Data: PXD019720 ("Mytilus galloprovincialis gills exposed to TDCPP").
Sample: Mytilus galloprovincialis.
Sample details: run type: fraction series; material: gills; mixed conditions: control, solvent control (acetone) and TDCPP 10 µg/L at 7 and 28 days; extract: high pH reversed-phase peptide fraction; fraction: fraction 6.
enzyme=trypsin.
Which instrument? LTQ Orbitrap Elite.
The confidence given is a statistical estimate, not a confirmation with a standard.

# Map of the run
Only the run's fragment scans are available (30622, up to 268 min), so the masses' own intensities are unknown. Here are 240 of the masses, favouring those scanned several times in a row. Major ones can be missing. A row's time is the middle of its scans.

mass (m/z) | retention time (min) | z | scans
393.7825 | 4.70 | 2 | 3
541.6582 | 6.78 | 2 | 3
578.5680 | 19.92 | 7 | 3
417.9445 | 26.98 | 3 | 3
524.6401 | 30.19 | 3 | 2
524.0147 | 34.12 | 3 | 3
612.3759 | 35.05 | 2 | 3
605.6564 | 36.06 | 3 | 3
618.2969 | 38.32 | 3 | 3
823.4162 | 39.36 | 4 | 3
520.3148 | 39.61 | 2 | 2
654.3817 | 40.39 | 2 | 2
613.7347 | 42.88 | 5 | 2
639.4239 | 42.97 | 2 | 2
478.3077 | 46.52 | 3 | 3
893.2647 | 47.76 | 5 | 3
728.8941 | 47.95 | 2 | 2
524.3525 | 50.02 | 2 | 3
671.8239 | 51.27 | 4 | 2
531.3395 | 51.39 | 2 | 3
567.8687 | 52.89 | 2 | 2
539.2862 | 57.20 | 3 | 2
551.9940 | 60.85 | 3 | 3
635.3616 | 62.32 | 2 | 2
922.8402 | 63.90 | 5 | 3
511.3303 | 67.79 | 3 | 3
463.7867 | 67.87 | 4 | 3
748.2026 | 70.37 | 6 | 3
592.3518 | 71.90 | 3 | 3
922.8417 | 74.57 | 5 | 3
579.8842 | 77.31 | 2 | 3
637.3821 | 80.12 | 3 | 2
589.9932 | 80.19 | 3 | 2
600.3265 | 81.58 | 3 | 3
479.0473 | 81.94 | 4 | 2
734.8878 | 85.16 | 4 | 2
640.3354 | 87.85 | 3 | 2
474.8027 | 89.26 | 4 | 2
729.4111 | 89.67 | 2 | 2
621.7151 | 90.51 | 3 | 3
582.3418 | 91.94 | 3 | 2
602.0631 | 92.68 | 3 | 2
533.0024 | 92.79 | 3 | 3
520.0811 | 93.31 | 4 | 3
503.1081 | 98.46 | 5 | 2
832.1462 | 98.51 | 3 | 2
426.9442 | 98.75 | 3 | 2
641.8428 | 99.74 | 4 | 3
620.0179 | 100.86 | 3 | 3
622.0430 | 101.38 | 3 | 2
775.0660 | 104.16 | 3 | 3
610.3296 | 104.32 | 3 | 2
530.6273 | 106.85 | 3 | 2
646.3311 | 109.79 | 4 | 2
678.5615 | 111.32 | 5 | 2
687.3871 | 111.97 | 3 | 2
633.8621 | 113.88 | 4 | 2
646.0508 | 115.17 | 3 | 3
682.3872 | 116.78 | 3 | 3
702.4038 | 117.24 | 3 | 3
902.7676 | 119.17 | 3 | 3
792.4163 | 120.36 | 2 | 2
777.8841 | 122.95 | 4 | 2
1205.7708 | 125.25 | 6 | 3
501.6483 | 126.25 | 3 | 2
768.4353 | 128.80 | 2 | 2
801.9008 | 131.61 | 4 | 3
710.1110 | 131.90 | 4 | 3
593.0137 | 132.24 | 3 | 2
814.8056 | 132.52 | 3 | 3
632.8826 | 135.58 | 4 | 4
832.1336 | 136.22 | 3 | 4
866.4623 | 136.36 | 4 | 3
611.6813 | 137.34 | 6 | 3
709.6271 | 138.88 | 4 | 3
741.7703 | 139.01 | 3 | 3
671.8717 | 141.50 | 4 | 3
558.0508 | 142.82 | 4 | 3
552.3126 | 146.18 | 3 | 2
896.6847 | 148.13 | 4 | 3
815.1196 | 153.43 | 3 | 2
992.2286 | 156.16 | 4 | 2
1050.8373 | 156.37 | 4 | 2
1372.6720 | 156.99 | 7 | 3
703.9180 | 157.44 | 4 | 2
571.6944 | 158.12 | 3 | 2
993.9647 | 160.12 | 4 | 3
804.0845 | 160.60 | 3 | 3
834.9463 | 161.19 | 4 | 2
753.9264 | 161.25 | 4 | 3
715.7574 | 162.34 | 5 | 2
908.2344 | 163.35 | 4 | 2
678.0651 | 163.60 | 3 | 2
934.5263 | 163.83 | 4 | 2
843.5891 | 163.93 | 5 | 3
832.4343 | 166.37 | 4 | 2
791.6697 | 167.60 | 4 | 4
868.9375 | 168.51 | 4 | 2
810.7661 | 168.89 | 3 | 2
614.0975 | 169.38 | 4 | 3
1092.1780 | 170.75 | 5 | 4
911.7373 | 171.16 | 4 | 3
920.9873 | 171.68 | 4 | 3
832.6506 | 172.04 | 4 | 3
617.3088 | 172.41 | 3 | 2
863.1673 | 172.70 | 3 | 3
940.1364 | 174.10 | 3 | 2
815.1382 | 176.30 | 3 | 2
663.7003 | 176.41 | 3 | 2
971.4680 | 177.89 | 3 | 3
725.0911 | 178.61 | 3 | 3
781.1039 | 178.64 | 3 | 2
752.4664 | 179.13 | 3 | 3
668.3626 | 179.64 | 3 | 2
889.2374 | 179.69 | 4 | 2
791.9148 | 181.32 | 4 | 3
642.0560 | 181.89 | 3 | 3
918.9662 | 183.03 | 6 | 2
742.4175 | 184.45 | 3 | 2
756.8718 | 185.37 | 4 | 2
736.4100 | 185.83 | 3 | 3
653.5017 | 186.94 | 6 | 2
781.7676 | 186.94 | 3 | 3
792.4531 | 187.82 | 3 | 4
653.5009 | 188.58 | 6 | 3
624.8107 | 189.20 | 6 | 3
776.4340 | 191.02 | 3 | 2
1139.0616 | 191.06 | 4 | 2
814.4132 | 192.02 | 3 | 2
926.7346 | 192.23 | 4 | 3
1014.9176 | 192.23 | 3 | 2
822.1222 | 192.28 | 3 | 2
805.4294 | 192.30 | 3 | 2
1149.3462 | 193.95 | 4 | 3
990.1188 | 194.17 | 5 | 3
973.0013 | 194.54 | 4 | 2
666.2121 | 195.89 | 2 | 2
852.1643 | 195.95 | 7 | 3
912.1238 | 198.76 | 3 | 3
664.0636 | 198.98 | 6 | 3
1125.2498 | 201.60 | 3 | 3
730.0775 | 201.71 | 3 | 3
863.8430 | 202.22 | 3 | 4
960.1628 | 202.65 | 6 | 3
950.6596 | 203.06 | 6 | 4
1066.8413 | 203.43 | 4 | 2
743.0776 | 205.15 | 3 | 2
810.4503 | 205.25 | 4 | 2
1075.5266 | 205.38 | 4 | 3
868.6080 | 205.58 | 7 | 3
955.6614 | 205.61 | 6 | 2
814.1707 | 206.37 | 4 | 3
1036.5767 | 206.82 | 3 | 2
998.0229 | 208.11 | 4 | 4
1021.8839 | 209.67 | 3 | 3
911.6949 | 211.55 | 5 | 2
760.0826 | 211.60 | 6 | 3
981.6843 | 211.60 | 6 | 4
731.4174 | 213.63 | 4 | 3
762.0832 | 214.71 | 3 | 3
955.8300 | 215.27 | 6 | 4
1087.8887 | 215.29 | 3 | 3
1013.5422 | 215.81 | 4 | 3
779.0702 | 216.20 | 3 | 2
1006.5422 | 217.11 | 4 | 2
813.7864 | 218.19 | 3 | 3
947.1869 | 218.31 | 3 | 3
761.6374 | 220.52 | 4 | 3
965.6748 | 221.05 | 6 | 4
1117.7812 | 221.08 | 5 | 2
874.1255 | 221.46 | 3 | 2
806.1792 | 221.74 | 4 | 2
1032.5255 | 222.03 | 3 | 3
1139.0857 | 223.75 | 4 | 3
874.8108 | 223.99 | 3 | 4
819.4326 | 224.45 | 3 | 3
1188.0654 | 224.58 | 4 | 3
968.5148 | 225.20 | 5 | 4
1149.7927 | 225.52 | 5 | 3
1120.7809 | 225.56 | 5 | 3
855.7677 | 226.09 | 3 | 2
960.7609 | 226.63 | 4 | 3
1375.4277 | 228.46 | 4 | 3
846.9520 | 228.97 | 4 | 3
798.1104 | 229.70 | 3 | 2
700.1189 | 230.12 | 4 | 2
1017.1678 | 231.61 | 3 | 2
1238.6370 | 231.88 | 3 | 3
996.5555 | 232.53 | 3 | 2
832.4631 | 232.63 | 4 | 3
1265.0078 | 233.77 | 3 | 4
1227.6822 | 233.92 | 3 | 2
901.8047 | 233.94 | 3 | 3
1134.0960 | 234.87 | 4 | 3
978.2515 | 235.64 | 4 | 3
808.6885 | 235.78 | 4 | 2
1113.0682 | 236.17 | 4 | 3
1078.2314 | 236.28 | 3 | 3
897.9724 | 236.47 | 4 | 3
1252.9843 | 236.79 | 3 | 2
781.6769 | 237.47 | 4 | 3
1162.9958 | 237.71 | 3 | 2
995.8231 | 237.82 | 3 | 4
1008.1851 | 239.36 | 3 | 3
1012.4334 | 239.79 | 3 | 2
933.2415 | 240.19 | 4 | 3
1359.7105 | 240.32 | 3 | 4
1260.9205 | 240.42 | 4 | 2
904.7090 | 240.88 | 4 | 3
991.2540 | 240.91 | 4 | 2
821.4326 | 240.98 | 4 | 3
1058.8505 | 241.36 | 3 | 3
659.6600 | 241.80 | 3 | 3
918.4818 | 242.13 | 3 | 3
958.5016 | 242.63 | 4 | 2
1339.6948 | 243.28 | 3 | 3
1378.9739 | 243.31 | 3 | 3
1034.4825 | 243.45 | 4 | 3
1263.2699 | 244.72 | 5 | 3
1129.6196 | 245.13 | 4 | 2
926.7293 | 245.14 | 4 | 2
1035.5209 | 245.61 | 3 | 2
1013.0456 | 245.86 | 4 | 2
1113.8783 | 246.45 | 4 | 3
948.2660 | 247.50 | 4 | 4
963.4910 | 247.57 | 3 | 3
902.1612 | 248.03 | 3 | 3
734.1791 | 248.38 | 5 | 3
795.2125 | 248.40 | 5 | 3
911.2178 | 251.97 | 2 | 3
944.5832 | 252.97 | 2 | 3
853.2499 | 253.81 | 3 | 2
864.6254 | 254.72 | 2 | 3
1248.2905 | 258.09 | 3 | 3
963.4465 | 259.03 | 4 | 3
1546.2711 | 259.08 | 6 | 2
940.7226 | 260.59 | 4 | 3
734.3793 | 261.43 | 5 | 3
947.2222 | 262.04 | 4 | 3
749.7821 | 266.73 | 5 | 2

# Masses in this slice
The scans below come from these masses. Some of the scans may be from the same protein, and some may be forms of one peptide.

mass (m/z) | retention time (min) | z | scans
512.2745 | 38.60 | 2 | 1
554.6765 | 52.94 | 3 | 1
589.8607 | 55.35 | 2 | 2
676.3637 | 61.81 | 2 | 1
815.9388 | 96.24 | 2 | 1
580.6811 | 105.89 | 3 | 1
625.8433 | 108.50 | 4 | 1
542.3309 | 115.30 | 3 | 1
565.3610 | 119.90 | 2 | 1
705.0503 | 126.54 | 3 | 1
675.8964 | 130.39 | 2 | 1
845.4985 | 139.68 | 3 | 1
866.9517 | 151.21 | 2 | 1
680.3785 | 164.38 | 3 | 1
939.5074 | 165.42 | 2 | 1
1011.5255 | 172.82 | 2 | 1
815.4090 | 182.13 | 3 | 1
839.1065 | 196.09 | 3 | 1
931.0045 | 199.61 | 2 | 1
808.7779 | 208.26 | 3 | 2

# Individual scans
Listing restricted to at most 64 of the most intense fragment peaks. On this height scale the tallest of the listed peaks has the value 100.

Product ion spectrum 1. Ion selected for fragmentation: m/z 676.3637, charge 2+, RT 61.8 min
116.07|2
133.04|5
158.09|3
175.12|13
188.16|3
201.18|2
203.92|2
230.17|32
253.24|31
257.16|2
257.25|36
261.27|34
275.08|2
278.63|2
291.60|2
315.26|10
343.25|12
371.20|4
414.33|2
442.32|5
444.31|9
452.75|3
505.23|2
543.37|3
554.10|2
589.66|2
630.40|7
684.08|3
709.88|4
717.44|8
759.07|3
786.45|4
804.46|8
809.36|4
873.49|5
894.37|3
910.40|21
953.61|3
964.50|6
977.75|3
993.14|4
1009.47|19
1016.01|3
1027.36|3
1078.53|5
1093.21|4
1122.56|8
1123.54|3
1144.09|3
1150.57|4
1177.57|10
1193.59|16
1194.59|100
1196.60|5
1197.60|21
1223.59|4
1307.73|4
Explained peaks:
  175.12 y1
  809.36 y7
  910.40 y8
  1009.47 y9
  343.25 b1
  442.32 b2
  543.37 b3
  630.40 b4
  717.44 b5
  804.46 b6
  964.50 b7
  1078.53 b8
  158.09 y1-17
  257.16 y2-17
  371.20 y3-17
  786.45 b6-18
  315.26 a1
  414.33 a2
  133.04 imm C(cam)
  230.17 cleaved tag
Peptide call: [+229.1629]-LVTSSSC[+57.0215]NVR (confidence 0.99)

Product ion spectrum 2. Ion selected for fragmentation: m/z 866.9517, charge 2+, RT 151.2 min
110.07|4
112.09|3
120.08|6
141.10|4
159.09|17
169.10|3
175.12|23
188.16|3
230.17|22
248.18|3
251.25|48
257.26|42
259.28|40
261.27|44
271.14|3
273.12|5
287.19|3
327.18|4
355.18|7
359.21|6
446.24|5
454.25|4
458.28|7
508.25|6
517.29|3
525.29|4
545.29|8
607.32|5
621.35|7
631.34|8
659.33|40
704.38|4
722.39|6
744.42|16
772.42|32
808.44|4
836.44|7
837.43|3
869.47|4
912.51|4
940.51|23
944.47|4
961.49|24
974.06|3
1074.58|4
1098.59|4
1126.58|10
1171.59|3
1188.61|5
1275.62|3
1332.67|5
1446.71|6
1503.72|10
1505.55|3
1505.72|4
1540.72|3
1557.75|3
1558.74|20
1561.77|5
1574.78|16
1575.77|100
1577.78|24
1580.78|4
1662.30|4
Explained peaks:
  175.12 y1
  508.25 y4
  607.32 y5
  961.49 y8
  1074.58 y9
  1188.61 y10
  1332.67 y12
  1446.71 y13
  287.19 b1
  545.29 b4
  659.33 b5
  772.42 b6
  869.47 b7
  940.51 b8
  1126.58 b9
  273.12 y2-17
  944.47 y8-17
  1171.59 y10-17
  517.29 a4
  631.34 a5
  744.42 a6
  912.51 a8
  1098.59 a9
  355.18 int PAW
  454.25 int PAWV
  525.29 int PAWVA
  112.09 imm R-17
  120.08 imm F
  159.09 imm W
  230.17 cleaved tag
Peptide call: [+229.1629]-GNGSNLPAWVAFDR (confidence 0.99)

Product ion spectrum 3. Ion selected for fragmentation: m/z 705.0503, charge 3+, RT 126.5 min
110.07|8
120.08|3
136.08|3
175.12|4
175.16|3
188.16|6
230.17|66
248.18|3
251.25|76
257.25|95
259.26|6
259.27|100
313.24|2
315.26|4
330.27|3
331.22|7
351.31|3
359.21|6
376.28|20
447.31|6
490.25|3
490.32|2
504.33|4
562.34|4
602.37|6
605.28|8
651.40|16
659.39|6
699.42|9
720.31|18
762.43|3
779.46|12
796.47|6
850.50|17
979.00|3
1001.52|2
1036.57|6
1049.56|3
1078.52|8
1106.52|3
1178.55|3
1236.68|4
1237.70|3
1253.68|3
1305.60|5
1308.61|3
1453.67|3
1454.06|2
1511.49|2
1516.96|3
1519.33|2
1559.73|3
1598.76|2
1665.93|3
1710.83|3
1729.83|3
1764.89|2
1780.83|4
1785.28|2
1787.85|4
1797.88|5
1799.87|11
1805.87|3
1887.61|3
Explained peaks:
  376.28 y1
  504.33 y2
  651.40 y3
  779.46 y4
  850.50 y5
  1036.57 y6
  359.21 b1
  490.25 b2
  605.28 b3
  720.31 b4
  762.43 y4-17
  331.22 a1
  120.08 imm F
  230.17 cleaved tag
Peptide call: [+229.1629]-EMDDK[+229.1629]WAQFQK[+229.1629] (confidence 0.99)

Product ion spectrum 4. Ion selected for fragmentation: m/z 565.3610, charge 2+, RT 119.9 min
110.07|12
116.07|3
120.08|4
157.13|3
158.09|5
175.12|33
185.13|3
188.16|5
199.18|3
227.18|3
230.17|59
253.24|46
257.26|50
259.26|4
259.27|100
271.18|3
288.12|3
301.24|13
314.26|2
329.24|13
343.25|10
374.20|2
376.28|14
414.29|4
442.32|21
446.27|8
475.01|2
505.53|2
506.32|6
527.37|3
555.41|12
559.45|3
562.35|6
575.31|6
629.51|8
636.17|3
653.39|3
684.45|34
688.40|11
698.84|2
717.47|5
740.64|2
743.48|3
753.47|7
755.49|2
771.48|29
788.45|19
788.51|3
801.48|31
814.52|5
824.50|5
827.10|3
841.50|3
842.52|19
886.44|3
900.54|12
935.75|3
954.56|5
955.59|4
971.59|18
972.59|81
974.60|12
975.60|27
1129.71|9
Explained peaks:
  175.12 y1
  446.27 y4
  575.31 y5
  688.40 y6
  801.48 y7
  329.24 b1
  442.32 b2
  555.41 b3
  684.45 b4
  771.48 b5
  842.52 b6
  955.59 b7
  158.09 y1-17
  271.18 y2-17
  753.47 b5-18
  824.50 b6-18
  301.24 a1
  743.48 a5
  814.52 a6
  1129.71 precursor
  288.12 int ESA
  230.17 cleaved tag
Peptide call: [+229.1629]-VLLESAIR (confidence 0.99)

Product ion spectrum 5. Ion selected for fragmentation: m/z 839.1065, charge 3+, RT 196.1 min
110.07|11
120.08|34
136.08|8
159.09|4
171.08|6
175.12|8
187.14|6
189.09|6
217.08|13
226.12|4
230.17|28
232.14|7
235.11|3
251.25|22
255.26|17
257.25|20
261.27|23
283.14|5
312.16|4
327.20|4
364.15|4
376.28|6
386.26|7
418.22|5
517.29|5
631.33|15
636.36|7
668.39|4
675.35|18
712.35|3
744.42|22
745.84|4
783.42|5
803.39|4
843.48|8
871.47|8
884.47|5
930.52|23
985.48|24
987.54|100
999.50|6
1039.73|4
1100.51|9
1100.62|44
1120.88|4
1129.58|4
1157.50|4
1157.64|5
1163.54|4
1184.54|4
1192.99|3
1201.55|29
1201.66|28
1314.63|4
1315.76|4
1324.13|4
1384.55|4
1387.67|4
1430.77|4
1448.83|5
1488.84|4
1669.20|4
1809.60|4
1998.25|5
Explained peaks:
  175.12 y1
  232.14 y2
  418.22 y3
  517.29 y4
  631.33 y5
  744.42 y6
  843.48 y7
  930.52 y8
  987.54 y9
  1100.62 y10
  1201.66 y11
  217.08 b2
  364.15 b3
  884.47 b5
  999.50 b6
  1201.55 b8
  1314.63 b9
  1184.54 b8-17
  189.09 a2
  327.20 int VLN
  636.36 int YK[+229.1629]D
  668.39 int FYK[+229.1629]
  675.35 int K[+229.1629]DSD
  783.42 int DFYK[+229.1629]
  120.08 imm F
  136.08 imm Y
  159.09 imm W
  230.17 cleaved tag
Peptide call: TDFYK[+229.1629]DSDLTLGSVLNVWGR (confidence 0.99)

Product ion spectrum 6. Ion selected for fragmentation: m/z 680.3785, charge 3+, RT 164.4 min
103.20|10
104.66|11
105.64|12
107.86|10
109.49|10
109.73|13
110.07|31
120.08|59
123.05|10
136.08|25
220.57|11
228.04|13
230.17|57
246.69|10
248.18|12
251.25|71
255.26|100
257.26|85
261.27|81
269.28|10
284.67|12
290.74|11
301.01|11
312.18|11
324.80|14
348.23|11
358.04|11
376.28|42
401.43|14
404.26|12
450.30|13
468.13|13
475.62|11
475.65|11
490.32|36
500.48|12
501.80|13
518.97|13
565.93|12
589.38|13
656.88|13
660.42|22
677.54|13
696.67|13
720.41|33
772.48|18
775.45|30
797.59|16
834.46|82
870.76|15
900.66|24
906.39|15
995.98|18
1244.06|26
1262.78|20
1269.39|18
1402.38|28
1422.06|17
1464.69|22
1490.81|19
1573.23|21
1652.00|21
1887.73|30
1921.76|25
Explained peaks:
  376.28 y1
  589.38 y3
  660.42 y4
  775.45 y5
  490.32 b2
  720.41 b4
  834.46 b5
  120.08 imm F
  230.17 cleaved tag
Peptide call: [+229.1629]-FLTENPSFVDAVNK[+229.1629] (confidence 0.99)

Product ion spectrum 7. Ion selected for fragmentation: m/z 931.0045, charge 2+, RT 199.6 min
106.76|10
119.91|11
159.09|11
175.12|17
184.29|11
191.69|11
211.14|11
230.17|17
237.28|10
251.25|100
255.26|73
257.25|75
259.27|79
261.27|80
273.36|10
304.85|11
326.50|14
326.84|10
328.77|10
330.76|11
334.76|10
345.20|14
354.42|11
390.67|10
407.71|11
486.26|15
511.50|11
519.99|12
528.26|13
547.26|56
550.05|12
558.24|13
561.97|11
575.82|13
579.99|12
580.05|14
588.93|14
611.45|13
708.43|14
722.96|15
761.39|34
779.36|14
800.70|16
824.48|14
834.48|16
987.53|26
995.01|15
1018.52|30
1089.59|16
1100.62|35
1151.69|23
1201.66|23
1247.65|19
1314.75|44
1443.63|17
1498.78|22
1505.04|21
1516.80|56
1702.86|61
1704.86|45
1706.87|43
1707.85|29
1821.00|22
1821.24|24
Against scan 5, the neutral mass is about 654.30 Da lighter. The peaks in common include scan 5's y1, y9, y10 and y11. Shifted by that mass: scan 5's b6 to 345.20 (b1 here), b8 to 547.26 (b3 here).
Explained peaks:
  175.12 y1
  987.53 y9
  1100.62 y10
  1201.66 y11
  1314.75 y12
  1516.80 y14
  345.20 b1
  547.26 b3
  761.39 b5
  1018.52 b8
  159.09 imm W
  230.17 cleaved tag
Peptide call: [+229.1629]-DSDLTLGSVLNVWGR (confidence 0.99)

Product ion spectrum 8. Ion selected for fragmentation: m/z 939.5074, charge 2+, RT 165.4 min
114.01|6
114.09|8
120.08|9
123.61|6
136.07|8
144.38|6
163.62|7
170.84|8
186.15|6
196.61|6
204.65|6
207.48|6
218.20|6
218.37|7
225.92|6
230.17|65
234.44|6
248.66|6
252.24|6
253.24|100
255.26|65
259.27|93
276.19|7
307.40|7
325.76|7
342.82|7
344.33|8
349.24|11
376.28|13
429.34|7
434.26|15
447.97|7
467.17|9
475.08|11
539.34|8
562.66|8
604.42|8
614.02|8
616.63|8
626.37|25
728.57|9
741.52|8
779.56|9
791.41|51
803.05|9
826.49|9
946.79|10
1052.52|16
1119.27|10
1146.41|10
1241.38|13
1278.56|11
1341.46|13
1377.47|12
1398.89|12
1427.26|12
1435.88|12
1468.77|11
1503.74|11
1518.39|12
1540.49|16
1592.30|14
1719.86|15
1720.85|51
Explained peaks:
  376.28 y1
  539.34 y2
  626.37 y3
  826.49 y5
  434.26 b2
  791.41 b5
  1052.52 b7
  349.24 a1
  120.08 imm F
  136.07 imm Y
  230.17 cleaved tag
Peptide call: [+229.1629]-FGIEDFNTVSYK[+229.1629] (confidence 0.99)

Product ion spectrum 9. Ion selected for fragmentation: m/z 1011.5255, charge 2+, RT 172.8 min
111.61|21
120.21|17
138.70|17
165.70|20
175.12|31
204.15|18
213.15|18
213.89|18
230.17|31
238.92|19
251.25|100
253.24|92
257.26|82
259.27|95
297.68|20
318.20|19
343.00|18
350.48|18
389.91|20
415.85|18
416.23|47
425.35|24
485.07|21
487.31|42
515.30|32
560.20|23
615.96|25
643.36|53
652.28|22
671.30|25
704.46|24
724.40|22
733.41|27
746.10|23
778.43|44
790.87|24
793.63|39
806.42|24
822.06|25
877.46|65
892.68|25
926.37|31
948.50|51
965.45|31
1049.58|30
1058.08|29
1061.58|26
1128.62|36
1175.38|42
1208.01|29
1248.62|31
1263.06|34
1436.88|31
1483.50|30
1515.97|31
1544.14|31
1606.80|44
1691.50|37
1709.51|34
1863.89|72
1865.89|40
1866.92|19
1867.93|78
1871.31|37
Explained peaks:
  175.12 y1
  1606.80 y13
  416.23 b2
  515.30 b3
  643.36 b4
  806.42 b5
  877.46 b6
  948.50 b7
  1061.58 b8
  487.31 a3
  778.43 a5
  230.17 cleaved tag
Peptide call: [+229.1629]-GEVQYAALINQMNWR (confidence 0.99)

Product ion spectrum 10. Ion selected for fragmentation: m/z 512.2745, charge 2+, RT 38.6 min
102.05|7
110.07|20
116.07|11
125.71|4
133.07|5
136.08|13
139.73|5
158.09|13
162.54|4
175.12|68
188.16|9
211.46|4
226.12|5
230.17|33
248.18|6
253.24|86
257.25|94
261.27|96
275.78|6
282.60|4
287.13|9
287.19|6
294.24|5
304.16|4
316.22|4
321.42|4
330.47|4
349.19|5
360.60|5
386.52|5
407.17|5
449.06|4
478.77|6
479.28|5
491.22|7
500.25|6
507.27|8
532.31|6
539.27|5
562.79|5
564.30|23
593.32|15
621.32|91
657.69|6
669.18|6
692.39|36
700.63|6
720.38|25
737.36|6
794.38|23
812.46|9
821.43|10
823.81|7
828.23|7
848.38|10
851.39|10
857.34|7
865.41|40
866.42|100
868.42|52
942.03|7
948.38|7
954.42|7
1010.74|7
Explained peaks:
  175.12 y1
  304.16 y2
  737.36 y7
  287.19 b1
  507.27 b3
  564.30 b4
  621.32 b5
  720.38 b6
  158.09 y1-17
  287.13 y2-17
  500.25 y5-17
  316.22 a2
  479.28 a3
  593.32 a5
  692.39 a6
  102.05 imm E
  136.08 imm Y
  230.17 cleaved tag
Peptide call: [+229.1629]-GGYGGVER (confidence 0.98)

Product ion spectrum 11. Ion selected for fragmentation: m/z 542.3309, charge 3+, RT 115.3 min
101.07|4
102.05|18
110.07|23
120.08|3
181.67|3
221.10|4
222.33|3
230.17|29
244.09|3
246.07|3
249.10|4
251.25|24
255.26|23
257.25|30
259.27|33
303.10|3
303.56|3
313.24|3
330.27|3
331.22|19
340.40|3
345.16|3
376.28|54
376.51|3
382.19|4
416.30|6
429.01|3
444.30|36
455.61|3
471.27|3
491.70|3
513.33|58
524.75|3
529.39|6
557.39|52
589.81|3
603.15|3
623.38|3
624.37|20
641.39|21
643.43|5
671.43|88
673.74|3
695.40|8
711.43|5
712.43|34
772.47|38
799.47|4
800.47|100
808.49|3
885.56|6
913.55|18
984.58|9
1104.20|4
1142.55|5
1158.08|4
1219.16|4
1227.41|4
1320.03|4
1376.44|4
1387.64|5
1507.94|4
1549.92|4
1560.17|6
Explained peaks:
  376.28 y1
  513.33 y2
  641.39 y3
  712.43 y4
  331.22 b1
  444.30 b2
  557.39 b3
  671.43 b4
  800.47 b5
  913.55 b6
  984.58 b7
  623.38 y3-18
  624.37 y3-17
  695.40 y4-17
  808.49 y5-17
  416.30 a2
  529.39 a3
  643.43 a4
  772.47 a5
  885.56 a6
  244.09 int NE
  101.07 imm Q
  102.05 imm E
  110.07 imm H
  230.17 cleaved tag
Peptide call: [+229.1629]-TILNEIAQHK[+229.1629] (confidence 0.99)

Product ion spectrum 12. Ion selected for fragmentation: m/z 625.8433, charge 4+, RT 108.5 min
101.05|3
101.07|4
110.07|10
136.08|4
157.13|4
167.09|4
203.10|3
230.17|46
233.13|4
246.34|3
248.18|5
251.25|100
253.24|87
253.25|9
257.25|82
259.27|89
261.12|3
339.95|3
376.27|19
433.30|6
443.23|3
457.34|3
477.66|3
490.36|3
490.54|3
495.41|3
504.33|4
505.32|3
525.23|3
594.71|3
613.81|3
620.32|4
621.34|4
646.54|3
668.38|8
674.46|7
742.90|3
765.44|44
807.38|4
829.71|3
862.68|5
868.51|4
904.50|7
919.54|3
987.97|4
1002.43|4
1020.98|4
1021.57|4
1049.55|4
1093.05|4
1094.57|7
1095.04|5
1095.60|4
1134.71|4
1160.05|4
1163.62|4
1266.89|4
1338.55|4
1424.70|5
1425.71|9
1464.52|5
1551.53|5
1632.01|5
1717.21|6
Explained peaks:
  376.27 y1
  505.32 y2
  668.38 y3
  765.44 y4
  674.46 b2
  904.50 y5-17
  621.34 precursor-18^4
  101.07 imm Q
  136.08 imm Y
  230.17 cleaved tag
Peptide call: [+229.1629]-K[+229.1629]SMDESMQALRPYEK[+229.1629] (confidence 0.90)

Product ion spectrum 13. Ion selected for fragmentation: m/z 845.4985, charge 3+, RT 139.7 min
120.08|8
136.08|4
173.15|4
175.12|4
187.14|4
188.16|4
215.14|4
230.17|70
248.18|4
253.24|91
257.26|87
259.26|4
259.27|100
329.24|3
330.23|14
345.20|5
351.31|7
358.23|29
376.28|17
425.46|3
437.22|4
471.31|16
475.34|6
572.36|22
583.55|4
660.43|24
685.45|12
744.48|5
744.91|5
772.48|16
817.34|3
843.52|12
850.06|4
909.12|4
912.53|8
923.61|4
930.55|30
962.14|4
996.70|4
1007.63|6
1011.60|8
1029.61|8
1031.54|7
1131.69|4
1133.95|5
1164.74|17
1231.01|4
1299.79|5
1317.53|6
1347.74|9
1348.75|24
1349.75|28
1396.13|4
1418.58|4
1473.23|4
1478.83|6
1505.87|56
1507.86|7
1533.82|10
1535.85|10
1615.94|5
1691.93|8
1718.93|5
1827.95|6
Explained peaks:
  376.28 y1
  475.34 y2
  660.43 y4
  1505.87 y9
  358.23 b1
  471.31 b2
  572.36 b3
  685.45 b4
  772.48 b5
  843.52 b6
  930.55 b7
  1029.61 b8
  912.53 b7-18
  1011.60 b8-18
  330.23 a1
  744.48 a5
  120.08 imm F
  230.17 cleaved tag
Peptide call: [+229.1629]-QLTLSASVPEDFK[+229.1629]GQVK[+229.1629] (confidence 0.99)

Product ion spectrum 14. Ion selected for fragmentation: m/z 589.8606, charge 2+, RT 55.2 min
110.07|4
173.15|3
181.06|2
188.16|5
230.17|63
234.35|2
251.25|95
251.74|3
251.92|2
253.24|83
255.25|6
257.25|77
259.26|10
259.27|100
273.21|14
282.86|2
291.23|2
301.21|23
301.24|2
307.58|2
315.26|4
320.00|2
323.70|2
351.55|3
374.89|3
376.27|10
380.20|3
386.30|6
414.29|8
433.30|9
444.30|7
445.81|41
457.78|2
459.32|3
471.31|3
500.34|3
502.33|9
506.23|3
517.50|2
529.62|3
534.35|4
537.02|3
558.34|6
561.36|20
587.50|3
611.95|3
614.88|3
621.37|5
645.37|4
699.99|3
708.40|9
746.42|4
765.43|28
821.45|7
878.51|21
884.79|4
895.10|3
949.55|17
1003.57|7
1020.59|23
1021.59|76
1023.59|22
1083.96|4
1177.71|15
Explained peaks:
  376.27 y1
  433.30 y2
  534.35 y3
  621.37 y4
  708.40 y5
  765.43 y6
  878.51 y7
  301.21 b1
  414.29 b2
  471.31 b3
  558.34 b4
  645.37 b5
  746.42 b6
  273.21 a1
  386.30 a2
  230.17 cleaved tag
Peptide call: [+229.1629]-AIGSSTGK[+229.1629] (confidence 0.99)

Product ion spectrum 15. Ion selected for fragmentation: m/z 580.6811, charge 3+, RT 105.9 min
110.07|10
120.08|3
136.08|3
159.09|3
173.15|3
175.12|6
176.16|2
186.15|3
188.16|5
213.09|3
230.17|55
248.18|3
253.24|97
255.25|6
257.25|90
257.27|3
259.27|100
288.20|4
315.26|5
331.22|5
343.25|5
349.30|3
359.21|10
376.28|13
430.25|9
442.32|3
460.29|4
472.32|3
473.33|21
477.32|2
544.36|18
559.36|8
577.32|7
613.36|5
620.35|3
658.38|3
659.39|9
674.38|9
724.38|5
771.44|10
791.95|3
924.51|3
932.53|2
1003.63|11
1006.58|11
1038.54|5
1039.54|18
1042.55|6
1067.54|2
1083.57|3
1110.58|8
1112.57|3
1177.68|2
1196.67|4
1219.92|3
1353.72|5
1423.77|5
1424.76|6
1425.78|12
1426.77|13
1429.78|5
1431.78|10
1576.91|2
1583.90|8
Explained peaks:
  376.28 y1
  473.33 y2
  544.36 y3
  659.39 y4
  359.21 b1
  430.25 b2
  577.32 b3
  724.38 b4
  1196.67 b6
  331.22 a1
  120.08 imm F
  230.17 cleaved tag
Peptide call: [+229.1629]-EAFFK[+229.1629]DAPK[+229.1629] (confidence 0.99)

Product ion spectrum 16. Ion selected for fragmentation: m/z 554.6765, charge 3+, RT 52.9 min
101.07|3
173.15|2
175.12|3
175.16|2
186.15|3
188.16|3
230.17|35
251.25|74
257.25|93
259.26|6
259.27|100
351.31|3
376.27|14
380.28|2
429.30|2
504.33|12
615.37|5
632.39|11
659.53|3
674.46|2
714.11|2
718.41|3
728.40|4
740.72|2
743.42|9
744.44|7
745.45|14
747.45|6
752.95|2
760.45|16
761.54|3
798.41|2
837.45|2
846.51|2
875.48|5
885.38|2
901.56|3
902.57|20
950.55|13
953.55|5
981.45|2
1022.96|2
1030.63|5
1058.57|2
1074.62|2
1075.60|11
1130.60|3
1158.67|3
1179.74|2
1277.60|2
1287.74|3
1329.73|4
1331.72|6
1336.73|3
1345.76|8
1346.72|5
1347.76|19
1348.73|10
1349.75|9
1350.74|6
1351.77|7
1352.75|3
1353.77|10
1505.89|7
Explained peaks:
  376.27 y1
  504.33 y2
  632.39 y3
  760.45 y4
  875.48 y5
  1075.60 y7
  674.46 b2
  902.57 b4
  1030.63 b5
  615.37 y3-17
  743.42 y4-17
  1058.57 y7-17
  101.07 imm Q
  230.17 cleaved tag
Peptide call: [+229.1629]-K[+229.1629]SLDQQQK[+229.1629] (confidence 0.99)

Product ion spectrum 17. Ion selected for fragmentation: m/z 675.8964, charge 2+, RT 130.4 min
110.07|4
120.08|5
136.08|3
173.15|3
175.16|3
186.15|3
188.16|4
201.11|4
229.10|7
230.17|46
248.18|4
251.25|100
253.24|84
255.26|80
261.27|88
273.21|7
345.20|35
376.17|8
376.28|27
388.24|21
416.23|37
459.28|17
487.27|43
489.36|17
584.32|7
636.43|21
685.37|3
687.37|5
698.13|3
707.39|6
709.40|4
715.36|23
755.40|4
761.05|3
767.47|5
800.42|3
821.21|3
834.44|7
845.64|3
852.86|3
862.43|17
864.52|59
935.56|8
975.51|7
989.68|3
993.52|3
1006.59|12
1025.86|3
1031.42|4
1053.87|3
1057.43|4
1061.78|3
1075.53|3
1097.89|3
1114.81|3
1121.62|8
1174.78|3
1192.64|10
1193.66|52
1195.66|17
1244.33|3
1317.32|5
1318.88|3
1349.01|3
Explained peaks:
  376.28 y1
  489.36 y2
  636.43 y3
  767.47 y4
  864.52 y5
  935.56 y6
  1006.59 y7
  345.20 b1
  416.23 b2
  487.27 b3
  584.32 b4
  715.36 b5
  862.43 b6
  975.51 b7
  388.24 a2
  459.28 a3
  687.37 a5
  834.44 a6
  376.17 int PMF
  120.08 imm F
  230.17 cleaved tag
Peptide call: [+229.1629]-DAAPMFLK[+229.1629] (confidence 0.99)

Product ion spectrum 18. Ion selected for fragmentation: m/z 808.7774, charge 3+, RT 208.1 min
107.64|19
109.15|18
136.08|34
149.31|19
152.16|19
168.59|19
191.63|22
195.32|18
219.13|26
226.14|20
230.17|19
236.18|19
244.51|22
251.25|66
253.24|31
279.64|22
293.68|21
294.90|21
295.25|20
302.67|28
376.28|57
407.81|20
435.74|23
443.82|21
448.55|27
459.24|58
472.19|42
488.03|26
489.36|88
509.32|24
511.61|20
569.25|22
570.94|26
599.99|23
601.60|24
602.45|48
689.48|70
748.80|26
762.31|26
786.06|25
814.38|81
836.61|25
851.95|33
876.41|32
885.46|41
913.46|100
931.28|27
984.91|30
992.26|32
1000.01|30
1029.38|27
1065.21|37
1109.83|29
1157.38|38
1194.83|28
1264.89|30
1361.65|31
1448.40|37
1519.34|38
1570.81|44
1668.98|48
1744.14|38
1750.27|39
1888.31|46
Explained peaks:
  376.28 y1
  489.36 y2
  602.45 y3
  689.48 y4
  459.24 b2
  814.38 b7
  913.46 b8
  1361.65 b12
  885.46 a8
  136.08 imm Y
  230.17 cleaved tag
Peptide call: [+229.1629]-NDPGGSGVLGYDQFVSLLK[+229.1629] (confidence 0.90)

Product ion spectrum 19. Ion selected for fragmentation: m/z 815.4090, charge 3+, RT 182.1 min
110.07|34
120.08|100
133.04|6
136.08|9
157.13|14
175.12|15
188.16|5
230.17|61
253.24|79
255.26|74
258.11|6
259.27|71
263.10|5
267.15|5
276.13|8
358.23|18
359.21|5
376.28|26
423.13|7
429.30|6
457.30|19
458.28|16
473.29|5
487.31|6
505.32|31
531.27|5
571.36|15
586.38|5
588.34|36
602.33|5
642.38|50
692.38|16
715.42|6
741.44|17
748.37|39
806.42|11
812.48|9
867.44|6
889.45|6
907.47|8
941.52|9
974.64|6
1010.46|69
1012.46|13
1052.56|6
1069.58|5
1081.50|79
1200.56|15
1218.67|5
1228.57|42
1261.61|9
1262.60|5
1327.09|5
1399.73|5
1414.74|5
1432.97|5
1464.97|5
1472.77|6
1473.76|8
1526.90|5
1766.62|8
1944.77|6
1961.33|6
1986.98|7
Explained peaks:
  376.28 y1
  505.32 y2
  642.38 y3
  741.44 y4
  812.48 y5
  941.52 y6
  1069.58 y7
  358.23 b1
  457.30 b2
  588.34 b3
  748.37 b4
  1010.46 b6
  1081.50 b7
  1228.57 b8
  487.31 y2-18
  1052.56 y7-17
  429.30 a2
  258.11 int QE
  263.10 int FD
  276.13 int FQ
  423.13 int C[+57.0215]FD
  110.07 imm H
  120.08 imm F
  133.04 imm C(cam)
  230.17 cleaved tag
Peptide call: [+229.1629]-QVMC[+57.0215]FDAFFQEAVHEK[+229.1629] (confidence 0.99)

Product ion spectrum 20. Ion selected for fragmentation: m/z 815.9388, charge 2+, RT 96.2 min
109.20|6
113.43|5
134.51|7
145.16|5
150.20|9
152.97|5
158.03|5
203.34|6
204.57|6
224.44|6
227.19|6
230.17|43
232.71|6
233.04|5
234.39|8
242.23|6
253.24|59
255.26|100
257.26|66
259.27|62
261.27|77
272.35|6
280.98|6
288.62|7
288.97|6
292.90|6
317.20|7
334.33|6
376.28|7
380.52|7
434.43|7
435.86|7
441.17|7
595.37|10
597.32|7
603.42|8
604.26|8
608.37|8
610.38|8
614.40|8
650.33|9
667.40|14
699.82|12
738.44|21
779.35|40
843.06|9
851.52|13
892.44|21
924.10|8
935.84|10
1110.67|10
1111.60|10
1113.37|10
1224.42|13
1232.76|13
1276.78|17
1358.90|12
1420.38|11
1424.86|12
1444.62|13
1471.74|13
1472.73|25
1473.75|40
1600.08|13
Explained peaks:
  376.28 y1
  610.38 y3
  667.40 y4
  738.44 y5
  851.52 y6
  317.20 b1
  779.35 b5
  892.44 b6
  230.17 cleaved tag
Peptide call: [+229.1629]-STC[+57.0215]SNIAGSFK[+229.1629] via the M+1 peak (confidence 0.85)

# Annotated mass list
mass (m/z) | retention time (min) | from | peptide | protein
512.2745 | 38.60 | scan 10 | [+229.1629]-GGYGGVER | EF-hand domain-containing family member C2 (A0A8B6FB46)
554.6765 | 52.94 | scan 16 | [+229.1629]-K[+229.1629]SLDQQQK[+229.1629] | Septin 7 (A0A8B6EAT0)
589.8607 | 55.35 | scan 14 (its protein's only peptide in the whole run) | [+229.1629]-AIGSSTGK[+229.1629] | VWFA domain-containing protein (A0A8B6GUU2) (rests on one peptide)
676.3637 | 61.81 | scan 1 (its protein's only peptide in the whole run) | [+229.1629]-LVTSSSC[+57.0215]NVR | Nuclear receptor-binding protein homolog (A0A8B6HN04) (rests on one peptide)
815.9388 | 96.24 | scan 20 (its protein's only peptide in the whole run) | [+229.1629]-STC[+57.0215]SNIAGSFK[+229.1629] via the M+1 peak | Uncharacterized protein (A0A8B6H523) (rests on one peptide)
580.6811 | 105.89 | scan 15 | [+229.1629]-EAFFK[+229.1629]DAPK[+229.1629] | Septin 7 (A0A8B6EAT0)
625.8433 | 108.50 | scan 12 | [+229.1629]-K[+229.1629]SMDESMQALRPYEK[+229.1629] | EF-hand domain-containing family member C2 (A0A8B6FB46)
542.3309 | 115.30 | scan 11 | [+229.1629]-TILNEIAQHK[+229.1629] | Septin 7 (A0A8B6EAT0)
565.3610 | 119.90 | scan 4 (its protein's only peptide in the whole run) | [+229.1629]-VLLESAIR | Aconitate hydratase (A0A8B6GTU2) (rests on one peptide)
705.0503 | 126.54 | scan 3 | [+229.1629]-EMDDK[+229.1629]WAQFQK[+229.1629] | Septin 7 (A0A8B6EAT0)
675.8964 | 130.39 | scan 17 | [+229.1629]-DAAPMFLK[+229.1629] | EF-hand domain-containing family member C2 (A0A8B6FB46)
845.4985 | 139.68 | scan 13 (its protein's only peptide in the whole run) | [+229.1629]-QLTLSASVPEDFK[+229.1629]GQVK[+229.1629] | Uncharacterized protein (A0A8B6H523) (rests on one peptide)
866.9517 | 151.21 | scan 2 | [+229.1629]-GNGSNLPAWVAFDR | EF-hand domain-containing family member C2 (A0A8B6FB46)
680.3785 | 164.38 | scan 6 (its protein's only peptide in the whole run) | [+229.1629]-FLTENPSFVDAVNK[+229.1629] | Uncharacterized protein (A0A8B6EWK8) (rests on one peptide)
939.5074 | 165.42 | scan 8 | [+229.1629]-FGIEDFNTVSYK[+229.1629] | EF-hand domain-containing family member C2 (A0A8B6FB46)
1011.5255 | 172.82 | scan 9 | [+229.1629]-GEVQYAALINQMNWR | EF-hand domain-containing family member C2 (A0A8B6FB46)
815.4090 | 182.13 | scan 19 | [+229.1629]-QVMC[+57.0215]FDAFFQEAVHEK[+229.1629] | EF-hand domain-containing family member C2 (A0A8B6FB46)
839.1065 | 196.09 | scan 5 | TDFYK[+229.1629]DSDLTLGSVLNVWGR | EF-hand domain-containing family member C2 (A0A8B6FB46)
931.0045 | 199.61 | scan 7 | [+229.1629]-DSDLTLGSVLNVWGR | EF-hand domain-containing family member C2 (A0A8B6FB46)
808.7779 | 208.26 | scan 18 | [+229.1629]-NDPGGSGVLGYDQFVSLLK[+229.1629] | a variant or close relative of EF-hand domain-containing family member C2 (A0A8B6FB46)

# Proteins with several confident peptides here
- Scans 2, 5, 7, 8, 9, 10, 12, 17, 18 and 19: 10 peptides of EF-hand domain-containing family member C2 (MGAL_10B086786, A0A8B6FB46) or of its close relatives.
- Scans 3, 11, 15 and 16: 4 peptides of Septin 7 (MGAL_10B012631, A0A8B6EAT0). These scans cover residues 116-124, 356-365 and 532-550 of its 587 residues.
- Scans 13 and 20: 2 peptides of Uncharacterized protein (MGAL_10B012551, A0A8B6H523). These scans cover residues 541-557 and 1178-1188 of its 2183 residues.